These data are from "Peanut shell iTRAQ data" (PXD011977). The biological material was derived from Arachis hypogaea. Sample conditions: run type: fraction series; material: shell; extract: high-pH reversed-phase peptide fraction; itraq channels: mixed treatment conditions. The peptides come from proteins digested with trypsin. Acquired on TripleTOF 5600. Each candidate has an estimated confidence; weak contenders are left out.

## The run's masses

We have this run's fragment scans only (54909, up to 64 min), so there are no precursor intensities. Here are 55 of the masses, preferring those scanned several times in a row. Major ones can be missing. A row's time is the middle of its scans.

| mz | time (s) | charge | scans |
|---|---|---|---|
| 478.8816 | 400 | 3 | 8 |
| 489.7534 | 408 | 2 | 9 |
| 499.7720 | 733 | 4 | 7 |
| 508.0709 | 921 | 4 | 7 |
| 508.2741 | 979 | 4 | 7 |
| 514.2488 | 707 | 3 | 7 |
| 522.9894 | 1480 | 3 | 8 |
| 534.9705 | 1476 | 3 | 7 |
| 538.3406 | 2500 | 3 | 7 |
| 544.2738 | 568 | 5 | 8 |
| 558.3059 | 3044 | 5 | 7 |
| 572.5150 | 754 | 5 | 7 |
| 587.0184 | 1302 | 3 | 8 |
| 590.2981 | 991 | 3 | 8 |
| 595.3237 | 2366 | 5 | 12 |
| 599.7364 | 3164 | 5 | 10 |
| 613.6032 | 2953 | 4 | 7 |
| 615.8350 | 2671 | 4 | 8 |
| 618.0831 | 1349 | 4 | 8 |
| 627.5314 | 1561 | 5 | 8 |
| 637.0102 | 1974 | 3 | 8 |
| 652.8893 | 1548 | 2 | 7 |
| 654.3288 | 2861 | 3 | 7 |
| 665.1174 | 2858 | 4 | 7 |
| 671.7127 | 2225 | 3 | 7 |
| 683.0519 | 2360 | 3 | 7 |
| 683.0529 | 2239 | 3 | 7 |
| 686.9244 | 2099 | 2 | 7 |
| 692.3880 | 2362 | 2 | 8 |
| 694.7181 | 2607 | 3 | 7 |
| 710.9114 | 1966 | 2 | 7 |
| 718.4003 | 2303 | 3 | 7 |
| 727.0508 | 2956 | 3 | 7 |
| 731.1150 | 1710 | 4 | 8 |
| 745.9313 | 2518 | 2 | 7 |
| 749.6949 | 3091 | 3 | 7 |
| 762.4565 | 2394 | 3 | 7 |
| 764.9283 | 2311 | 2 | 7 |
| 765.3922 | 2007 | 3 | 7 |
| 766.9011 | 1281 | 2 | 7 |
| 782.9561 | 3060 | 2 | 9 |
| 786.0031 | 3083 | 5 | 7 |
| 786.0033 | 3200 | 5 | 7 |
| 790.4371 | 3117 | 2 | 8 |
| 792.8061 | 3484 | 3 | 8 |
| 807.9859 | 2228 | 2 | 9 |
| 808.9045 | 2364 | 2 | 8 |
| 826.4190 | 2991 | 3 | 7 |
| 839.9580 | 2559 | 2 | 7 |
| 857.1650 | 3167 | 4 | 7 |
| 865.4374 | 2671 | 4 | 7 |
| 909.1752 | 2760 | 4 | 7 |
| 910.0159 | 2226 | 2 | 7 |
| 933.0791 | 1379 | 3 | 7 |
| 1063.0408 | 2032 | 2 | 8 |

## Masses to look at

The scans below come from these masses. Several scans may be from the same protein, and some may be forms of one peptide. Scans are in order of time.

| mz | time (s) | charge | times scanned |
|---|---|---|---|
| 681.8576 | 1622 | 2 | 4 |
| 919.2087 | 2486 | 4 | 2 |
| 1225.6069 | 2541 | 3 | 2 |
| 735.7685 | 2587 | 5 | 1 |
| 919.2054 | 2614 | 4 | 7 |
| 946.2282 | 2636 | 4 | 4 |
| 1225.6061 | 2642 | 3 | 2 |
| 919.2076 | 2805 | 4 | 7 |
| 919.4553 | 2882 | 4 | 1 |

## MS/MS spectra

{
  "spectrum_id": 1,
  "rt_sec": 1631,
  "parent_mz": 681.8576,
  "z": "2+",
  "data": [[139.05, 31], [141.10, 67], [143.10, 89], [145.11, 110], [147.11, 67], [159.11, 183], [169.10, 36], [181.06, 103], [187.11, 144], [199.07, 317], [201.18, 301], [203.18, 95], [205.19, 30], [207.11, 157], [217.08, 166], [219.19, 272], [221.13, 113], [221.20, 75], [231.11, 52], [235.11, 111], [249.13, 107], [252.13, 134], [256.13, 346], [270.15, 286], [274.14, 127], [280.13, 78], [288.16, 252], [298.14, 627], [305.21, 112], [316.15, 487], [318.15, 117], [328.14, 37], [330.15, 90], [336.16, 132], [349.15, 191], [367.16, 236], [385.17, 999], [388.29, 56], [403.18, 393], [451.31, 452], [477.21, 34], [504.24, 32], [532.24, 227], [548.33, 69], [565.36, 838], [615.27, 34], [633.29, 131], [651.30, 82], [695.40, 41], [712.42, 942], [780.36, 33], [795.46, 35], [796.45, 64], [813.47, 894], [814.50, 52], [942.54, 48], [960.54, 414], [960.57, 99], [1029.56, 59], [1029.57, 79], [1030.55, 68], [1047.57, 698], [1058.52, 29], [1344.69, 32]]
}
Likeliest peptide: (ac)-SSVSFTFNK(itraq8)
How sure: 0.99
From: Legume lectin domain-containing protein (Ahy_A07g036498, A0A445CGD5)
Peak annotations:
385.17	b4-H2O+
712.42	y3+
813.47	y4+
565.36	y2+
1047.57	y6+
298.14	b3-H2O+
316.15	b3+
451.31	y1+
960.54	y5+
403.18	b4+
199.07	b2-H2O+
288.16	a3+
532.24	b5-H2O+
217.08	b2+
336.16	int. SFT
633.29	b6-H2O+
305.21	whole tag
651.30	b6+
1029.57	y6-H2O+
548.33	y2-NH3+
1030.55	y6-NH3+
796.45	y4-NH3+
942.54	y5-H2O+
695.40	y3-NH3+
795.46	y4-H2O+
780.36	b7-H2O+

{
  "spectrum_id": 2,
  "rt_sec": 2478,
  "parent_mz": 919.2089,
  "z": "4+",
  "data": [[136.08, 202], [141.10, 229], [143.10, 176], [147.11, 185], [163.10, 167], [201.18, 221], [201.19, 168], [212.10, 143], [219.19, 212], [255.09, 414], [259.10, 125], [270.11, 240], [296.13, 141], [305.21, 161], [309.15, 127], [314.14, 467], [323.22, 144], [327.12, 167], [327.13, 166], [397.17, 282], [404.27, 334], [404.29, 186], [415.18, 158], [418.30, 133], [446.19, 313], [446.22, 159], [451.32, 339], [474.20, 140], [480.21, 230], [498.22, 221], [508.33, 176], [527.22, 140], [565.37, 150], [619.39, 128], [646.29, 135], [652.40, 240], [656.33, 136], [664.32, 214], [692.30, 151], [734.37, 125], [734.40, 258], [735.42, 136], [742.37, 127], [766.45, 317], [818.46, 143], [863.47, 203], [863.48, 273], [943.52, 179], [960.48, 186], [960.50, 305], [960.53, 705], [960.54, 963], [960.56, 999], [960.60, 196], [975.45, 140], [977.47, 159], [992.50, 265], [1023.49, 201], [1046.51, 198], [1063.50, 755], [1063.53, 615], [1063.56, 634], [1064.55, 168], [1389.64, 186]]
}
Likeliest peptide: (itraq8)-VSQN(deam)GSNAPGDGFAFFIAPTDTTIPPNSGGK(itraq8)
How sure: 0.85
From: Legume lectin domain-containing protein (Ahy_A07g036498, A0A445CGD5)
Peak annotations:
960.54	y7+
960.53	y16++
1063.53	b8+
314.14	int. PTD
451.32	y1+
404.27	b1+
766.45	y5+
863.48	y6+
992.50	b7+
734.40	b4+
652.40	y4+
1046.51	b8-NH3+
1389.64	b12+
943.52	y7-NH3+
508.33	y2+
305.21	whole tag
415.18	int. PTDT
565.37	y3+
975.45	b7-NH3+

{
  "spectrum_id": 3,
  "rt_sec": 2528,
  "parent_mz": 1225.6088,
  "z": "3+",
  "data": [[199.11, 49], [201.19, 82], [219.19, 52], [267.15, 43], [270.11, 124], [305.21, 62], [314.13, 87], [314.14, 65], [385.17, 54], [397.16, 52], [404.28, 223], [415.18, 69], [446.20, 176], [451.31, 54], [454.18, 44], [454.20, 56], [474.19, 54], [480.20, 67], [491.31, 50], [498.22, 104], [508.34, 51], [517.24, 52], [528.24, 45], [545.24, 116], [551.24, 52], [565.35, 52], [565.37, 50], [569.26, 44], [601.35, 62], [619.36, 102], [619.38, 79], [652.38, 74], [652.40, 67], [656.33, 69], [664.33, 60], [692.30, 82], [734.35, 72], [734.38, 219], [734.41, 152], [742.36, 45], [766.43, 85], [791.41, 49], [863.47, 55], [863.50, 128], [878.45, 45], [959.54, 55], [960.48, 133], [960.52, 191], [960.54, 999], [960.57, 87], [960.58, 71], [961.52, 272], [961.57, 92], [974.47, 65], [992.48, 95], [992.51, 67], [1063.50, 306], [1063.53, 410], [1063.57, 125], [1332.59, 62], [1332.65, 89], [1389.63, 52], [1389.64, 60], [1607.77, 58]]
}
Likeliest peptide: (itraq8)-VSQ(deam)NGSNAPGDGFAFFIAPTDTTIPPNSGGK(itraq8) selected as M+1
How sure: 0.75
Other possibilities: (itraq8)-VSQN(deam)GSNAPGDGFAFFIAPTDTTIPPN(deam)SGGK(itraq8), 0.15
From: Legume lectin domain-containing protein (Ahy_A07g036498, A0A445CGD5)
Peak annotations (first sequence):
960.54	y7+
1063.53	b8+
404.28	b1+
960.52	y16++
734.41	b4+
863.50	y6+
270.11	int. PGD
992.48	b7+
1332.65	b11+
766.43	y5+
415.18	int. PTDT
652.40	y4+
974.47	b7-H2O+
1389.64	b12+
1607.77	b14+
451.31	y1+
385.17	int. APTD
565.35	y3+
508.34	y2+
491.31	b2+
791.41	b5+
878.45	b6+

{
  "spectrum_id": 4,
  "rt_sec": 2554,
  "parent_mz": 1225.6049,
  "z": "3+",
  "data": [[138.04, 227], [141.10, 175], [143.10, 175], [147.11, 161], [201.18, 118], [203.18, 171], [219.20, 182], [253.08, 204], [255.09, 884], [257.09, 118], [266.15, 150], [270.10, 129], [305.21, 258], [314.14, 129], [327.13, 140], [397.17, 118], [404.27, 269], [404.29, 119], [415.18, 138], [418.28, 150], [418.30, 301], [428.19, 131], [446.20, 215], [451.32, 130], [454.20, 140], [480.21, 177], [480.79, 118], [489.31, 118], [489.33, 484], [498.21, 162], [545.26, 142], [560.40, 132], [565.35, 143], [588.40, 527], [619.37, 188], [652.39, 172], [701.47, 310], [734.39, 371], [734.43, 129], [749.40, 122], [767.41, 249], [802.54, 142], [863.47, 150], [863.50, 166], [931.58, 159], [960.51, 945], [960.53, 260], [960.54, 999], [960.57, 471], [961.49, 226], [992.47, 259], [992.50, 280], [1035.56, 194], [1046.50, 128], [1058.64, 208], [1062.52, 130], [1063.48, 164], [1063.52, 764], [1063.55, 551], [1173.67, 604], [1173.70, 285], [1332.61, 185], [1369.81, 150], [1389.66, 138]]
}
Likeliest peptide: (itraq8)-VSQN(deam)GSNAPGDGFAFFIAPTDTTIPPNSGGK(itraq8) selected as M+1
How sure: 0.80
From: Legume lectin domain-containing protein (Ahy_A07g036498, A0A445CGD5), if the peptide is right
Peak annotations:
960.54	y7+
1063.52	b8+
734.39	b4+
992.50	b7+
960.53	y16++
619.37	b3+
652.39	y4+
863.50	y6+
327.13	int. PGDG
415.18	int. PTDT
1389.66	b12+
451.32	y1+
1046.50	b8-NH3+
749.40	y5-NH3+

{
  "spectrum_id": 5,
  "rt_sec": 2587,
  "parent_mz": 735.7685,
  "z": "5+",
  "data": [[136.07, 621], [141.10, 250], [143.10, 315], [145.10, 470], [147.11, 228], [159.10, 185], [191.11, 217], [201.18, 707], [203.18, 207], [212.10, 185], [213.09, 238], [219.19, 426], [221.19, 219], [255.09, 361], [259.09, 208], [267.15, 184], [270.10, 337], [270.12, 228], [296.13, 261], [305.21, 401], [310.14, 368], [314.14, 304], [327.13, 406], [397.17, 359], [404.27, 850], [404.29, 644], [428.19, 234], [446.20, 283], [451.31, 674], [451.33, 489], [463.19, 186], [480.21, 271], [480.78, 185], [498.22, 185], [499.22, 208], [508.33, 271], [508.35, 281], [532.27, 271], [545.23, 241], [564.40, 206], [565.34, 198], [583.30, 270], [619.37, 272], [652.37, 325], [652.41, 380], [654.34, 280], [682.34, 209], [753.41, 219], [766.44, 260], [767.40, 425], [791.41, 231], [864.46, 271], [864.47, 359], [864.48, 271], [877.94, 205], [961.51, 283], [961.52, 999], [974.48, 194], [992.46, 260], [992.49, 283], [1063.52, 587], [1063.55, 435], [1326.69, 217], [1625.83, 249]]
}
Relative to scan 2, the neutral mass is about 1.00 Da heavier. Recurring here: scan 2's b7+, b8+, y1+, y2+ and y4+. Shifted by that mass: scan 2's y6+ to 864.48, y7+ to 961.52.
Likeliest peptide: (itraq8)-VSQN(deam)GSNAPGDGFAFFIAPTDTTIPPN(deam)SGGK(itraq8)
How sure: 0.80
From: Legume lectin domain-containing protein (Ahy_A07g036498, A0A445CGD5), if the peptide is right
Peak annotations:
961.52	y7+
451.31	y1+
404.29	b1+
1063.52	b8+
327.13	int. PGDG
652.41	y4+
310.14	int. PPN(deam)
397.17	int. PPN(deam)S
992.49	b7+
619.37	b3+
508.33	y2+
864.48	y6+
545.23	int. PGDGFA
791.41	b5+
974.48	b7-H2O+

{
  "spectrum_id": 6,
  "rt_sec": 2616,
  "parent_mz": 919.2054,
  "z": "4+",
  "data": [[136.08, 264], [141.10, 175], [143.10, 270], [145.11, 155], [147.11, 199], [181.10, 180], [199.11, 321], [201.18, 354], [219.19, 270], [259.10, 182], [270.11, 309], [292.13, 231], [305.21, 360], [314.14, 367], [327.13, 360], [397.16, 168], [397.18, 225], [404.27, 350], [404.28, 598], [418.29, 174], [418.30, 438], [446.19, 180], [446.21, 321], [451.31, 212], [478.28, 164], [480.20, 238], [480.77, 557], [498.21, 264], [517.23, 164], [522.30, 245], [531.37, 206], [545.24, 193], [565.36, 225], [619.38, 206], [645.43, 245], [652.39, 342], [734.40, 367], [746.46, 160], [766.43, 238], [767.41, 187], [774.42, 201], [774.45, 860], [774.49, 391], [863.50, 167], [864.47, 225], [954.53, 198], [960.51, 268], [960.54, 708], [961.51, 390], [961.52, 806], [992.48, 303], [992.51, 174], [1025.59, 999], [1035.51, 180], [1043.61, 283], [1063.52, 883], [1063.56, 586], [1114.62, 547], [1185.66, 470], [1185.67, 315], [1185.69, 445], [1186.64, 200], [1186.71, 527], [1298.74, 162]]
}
Same precursor as scan 2, but 2 min later. The peaks in common include scan 2's b4+, b8+, y3+, y4+, y5+, y6+, y7+ and y16++.
Likeliest peptide: (itraq8)-VSQN(deam)GSNAPGDGFAFFIAPTDTTIPPNSGGK(itraq8)
How sure: 0.85
From: Legume lectin domain-containing protein (Ahy_A07g036498, A0A445CGD5)
Peak annotations:
1063.52	b8+
960.54	y7+
404.28	b1+
480.77	y7++
734.40	b4+
327.13	int. PGDG
652.39	y4+
270.11	int. PGD
992.48	b7+
960.51	y16++
766.43	y5+
565.36	y3+
619.38	b3+
863.50	y6+

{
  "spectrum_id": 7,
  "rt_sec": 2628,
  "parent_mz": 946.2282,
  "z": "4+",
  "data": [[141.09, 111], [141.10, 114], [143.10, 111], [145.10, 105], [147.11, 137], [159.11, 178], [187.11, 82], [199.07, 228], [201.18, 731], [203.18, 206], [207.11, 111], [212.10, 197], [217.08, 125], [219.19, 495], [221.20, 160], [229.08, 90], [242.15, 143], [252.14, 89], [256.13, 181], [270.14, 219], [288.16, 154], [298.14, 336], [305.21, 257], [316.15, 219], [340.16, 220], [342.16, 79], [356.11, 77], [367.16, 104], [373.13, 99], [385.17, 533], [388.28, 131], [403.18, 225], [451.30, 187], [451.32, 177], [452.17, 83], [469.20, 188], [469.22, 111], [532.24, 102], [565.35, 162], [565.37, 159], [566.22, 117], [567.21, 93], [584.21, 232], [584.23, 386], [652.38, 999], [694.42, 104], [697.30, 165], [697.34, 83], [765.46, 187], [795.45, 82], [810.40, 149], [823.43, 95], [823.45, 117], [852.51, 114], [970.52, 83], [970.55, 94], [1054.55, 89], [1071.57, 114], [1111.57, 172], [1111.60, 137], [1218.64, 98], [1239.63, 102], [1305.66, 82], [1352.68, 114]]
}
Against scan 1, this peptide measures about 2419.18 Da heavier. Shared peaks include scan 1's b2+, b3+, b4+, y1+ and y2+.
Likeliest peptide: (ac)-SSVSFTFNK(itraq8)FEPNQEDLILQGDSSISNK(itraq8)
How sure: 0.90
From: Legume lectin domain-containing protein (Ahy_A07g036498, A0A445CGD5)
Peak annotations:
652.38	y3+
385.17	b4-H2O+
584.23	int. PNQED
298.14	b3-H2O+
199.07	b2-H2O+
403.18	b4+
340.16	int. PNQ
316.15	b3+
469.20	int. EPNQ
765.46	y4+
451.32	y1+
565.37	y2+
288.16	a3+
1111.60	y8+
217.08	b2+
823.45	int. NK(itraq8)FE
852.51	y5+
532.24	b5-H2O+
1239.63	y9+
373.13	int. QED
1054.55	y7+

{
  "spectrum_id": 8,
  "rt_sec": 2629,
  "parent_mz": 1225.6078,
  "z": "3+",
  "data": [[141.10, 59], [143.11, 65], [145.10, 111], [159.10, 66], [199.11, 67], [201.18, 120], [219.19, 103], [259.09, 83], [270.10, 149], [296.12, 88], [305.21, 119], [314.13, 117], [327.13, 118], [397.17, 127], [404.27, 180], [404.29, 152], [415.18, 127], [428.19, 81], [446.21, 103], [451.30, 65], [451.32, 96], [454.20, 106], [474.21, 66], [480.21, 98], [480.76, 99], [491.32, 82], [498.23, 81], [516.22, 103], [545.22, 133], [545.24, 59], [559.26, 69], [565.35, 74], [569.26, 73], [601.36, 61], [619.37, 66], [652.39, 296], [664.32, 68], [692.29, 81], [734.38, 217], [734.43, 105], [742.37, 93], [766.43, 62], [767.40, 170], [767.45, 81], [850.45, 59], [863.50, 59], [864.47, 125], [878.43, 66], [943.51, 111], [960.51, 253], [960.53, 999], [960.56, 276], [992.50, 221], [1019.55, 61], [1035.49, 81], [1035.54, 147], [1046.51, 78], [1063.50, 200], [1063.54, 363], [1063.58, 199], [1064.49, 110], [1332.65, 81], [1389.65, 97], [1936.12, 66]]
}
Likeliest peptide: (itraq8)-VSQN(deam)GSNAPGDGFAFFIAPTDTTIPPNSGGK(itraq8) selected as M+1
How sure: 0.90
From: Legume lectin domain-containing protein (Ahy_A07g036498, A0A445CGD5)
Peak annotations:
960.53	y7+
1063.54	b8+
652.39	y4+
992.50	b7+
404.29	b1+
1035.54	a8+
415.18	int. PTDT
327.13	int. PGDG
943.51	y7-NH3+
1389.65	b12+
451.32	y1+
491.32	b2+
1332.65	b11+
1046.51	b8-NH3+
619.37	b3+
766.43	y5+
601.36	b3-H2O+
863.50	y6+
545.24	int. PGDGFA

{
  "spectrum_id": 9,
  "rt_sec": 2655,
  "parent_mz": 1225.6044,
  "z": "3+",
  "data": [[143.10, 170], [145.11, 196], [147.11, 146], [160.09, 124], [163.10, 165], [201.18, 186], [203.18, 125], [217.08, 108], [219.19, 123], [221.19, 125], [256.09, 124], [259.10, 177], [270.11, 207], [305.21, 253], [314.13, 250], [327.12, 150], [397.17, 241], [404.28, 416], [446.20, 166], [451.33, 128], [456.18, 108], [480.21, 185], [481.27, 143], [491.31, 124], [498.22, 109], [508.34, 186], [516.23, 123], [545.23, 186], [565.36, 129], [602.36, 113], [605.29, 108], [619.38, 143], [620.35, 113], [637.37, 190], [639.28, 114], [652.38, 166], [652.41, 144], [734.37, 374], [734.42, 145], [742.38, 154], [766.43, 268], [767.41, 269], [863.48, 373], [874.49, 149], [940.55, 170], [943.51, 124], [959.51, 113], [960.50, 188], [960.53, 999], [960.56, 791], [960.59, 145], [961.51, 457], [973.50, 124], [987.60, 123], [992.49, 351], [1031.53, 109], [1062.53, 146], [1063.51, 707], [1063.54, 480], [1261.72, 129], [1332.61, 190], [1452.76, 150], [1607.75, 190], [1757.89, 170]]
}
Likeliest peptide: (itraq8)-VSQN(deam)GSNAPGDGFAFFIAPTDTTIPPNSGGK(itraq8) selected as M+1
How sure: 0.80
Other possibilities: (itraq8)-VSQ(deam)NGSNAPGDGFAFFIAPTDTTIPPN(deam)SGGK(itraq8), 0.05
From: Legume lectin domain-containing protein (Ahy_A07g036498, A0A445CGD5)
Peak annotations (first sequence):
960.53	y16++
960.56	y7+
1063.54	b8+
404.28	b1+
863.48	y6+
992.49	b7+
766.43	y5+
1607.75	b14+
1332.61	b11+
508.34	y2+
545.23	int. PGDGFA
619.38	b3+
565.36	y3+
451.33	y1+
491.31	b2+
943.51	y7-NH3+
516.23	int. PTDTT

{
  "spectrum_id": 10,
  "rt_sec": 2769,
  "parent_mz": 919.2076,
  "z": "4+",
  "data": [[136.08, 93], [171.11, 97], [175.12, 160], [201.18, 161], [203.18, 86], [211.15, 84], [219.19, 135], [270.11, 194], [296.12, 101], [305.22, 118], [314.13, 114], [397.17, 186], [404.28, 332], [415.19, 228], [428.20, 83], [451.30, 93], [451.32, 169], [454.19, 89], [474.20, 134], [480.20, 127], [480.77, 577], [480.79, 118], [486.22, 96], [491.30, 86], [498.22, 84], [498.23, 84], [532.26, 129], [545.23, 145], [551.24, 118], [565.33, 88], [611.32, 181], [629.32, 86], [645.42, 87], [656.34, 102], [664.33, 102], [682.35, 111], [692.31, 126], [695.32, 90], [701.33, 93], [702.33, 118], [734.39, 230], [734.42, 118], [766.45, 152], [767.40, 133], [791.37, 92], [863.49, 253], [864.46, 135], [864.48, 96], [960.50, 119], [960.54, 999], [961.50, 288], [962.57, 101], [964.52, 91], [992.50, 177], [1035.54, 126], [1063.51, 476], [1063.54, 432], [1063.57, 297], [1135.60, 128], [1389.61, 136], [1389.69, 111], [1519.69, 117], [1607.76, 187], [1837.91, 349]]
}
Same precursor as scan 2, but 5 min later. Recurring here: that scan's b1+, b4+, b7+, b8+, y1+, y5+, y6+ and y7+.
Likeliest peptide: (itraq8)-VSQN(deam)GSNAPGDGFAFFIAPTDTTIPPNSGGK(itraq8)
How sure: 0.85
From: Legume lectin domain-containing protein (Ahy_A07g036498, A0A445CGD5)
Peak annotations:
960.54	y7+
480.77	y7++
1063.54	b8+
404.28	b1+
863.49	y6+
734.39	b4+
270.11	int. PGD
1607.76	b14+
992.50	b7+
451.32	y1+
766.45	y5+
474.20	int. PGDGF
1035.54	a8+
1519.69	b13-NH3+
314.13	int. PTD
1389.69	y25-H2O++

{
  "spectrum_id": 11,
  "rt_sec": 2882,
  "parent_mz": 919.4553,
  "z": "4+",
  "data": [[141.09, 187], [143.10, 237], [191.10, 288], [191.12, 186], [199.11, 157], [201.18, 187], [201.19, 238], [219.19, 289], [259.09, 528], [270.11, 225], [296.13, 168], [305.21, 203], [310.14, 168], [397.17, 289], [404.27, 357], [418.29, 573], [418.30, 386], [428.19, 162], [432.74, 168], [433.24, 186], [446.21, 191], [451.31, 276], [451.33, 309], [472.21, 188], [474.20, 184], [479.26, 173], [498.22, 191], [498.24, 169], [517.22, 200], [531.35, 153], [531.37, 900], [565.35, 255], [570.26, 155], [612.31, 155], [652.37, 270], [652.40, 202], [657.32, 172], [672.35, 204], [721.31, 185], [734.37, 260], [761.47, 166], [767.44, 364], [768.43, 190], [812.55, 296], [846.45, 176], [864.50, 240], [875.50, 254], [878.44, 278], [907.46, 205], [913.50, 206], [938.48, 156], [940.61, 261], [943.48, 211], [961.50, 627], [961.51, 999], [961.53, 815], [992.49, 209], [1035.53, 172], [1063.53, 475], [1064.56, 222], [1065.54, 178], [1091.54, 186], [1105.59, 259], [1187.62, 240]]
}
Compared with scan 2, the neutral mass is about 0.99 Da heavier. Shared peaks include scan 2's b7+, b8+, y1+ and y4+. Shifted by that mass: that scan's y7+ to 961.53.
Likeliest peptide: (itraq8)-VSQN(deam)GSNAPGDGFAFFIAPTDTTIPPN(deam)SGGK(itraq8)
How sure: 0.85
From: Legume lectin domain-containing protein (Ahy_A07g036498, A0A445CGD5)
Peak annotations:
961.53	y7+
1063.53	b8+
878.44	b6+
451.31	y1+
565.35	y3+
992.49	b7+
305.21	whole tag
652.40	y4+
433.24	y6++ M+1
1035.53	a8+
432.74	y6++

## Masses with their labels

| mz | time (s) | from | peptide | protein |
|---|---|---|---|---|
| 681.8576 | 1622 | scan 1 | (ac)-SSVSFTFNK(itraq8) | Legume lectin domain-containing protein (A0A445CGD5) |
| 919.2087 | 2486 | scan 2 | (itraq8)-VSQN(deam)GSNAPGDGFAFFIAPTDTTIPPNSGGK(itraq8) | Legume lectin domain-containing protein (A0A445CGD5) |
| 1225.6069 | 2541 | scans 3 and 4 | (itraq8)-VSQN(deam)GSNAPGDGFAFFIAPTDTTIPPNSGGK(itraq8) selected as M+1 (uncertain) | Legume lectin domain-containing protein (A0A445CGD5), if the peptide is right |
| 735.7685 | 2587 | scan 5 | (itraq8)-VSQN(deam)GSNAPGDGFAFFIAPTDTTIPPN(deam)SGGK(itraq8) (uncertain) | Legume lectin domain-containing protein (A0A445CGD5), if the peptide is right |
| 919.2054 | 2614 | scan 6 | (itraq8)-VSQN(deam)GSNAPGDGFAFFIAPTDTTIPPNSGGK(itraq8) | Legume lectin domain-containing protein (A0A445CGD5) |
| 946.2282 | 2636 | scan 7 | (ac)-SSVSFTFNK(itraq8)FEPNQEDLILQGDSSISNK(itraq8) | Legume lectin domain-containing protein (A0A445CGD5) |
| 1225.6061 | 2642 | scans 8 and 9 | (itraq8)-VSQN(deam)GSNAPGDGFAFFIAPTDTTIPPNSGGK(itraq8) selected as M+1 | Legume lectin domain-containing protein (A0A445CGD5) |
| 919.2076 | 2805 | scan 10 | (itraq8)-VSQN(deam)GSNAPGDGFAFFIAPTDTTIPPNSGGK(itraq8) | Legume lectin domain-containing protein (A0A445CGD5) |
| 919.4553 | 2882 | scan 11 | (itraq8)-VSQN(deam)GSNAPGDGFAFFIAPTDTTIPPN(deam)SGGK(itraq8) | Legume lectin domain-containing protein (A0A445CGD5) |

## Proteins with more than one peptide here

- Scans 1, 2, 3, 6, 7, 8, 9, 10 and 11: 3 peptides of Legume lectin domain-containing protein (Ahy_A07g036498, A0A445CGD5). These scans cover residues 2-29 and 77-107 of its 278 residues. Scans 4 and 5 may belong here too.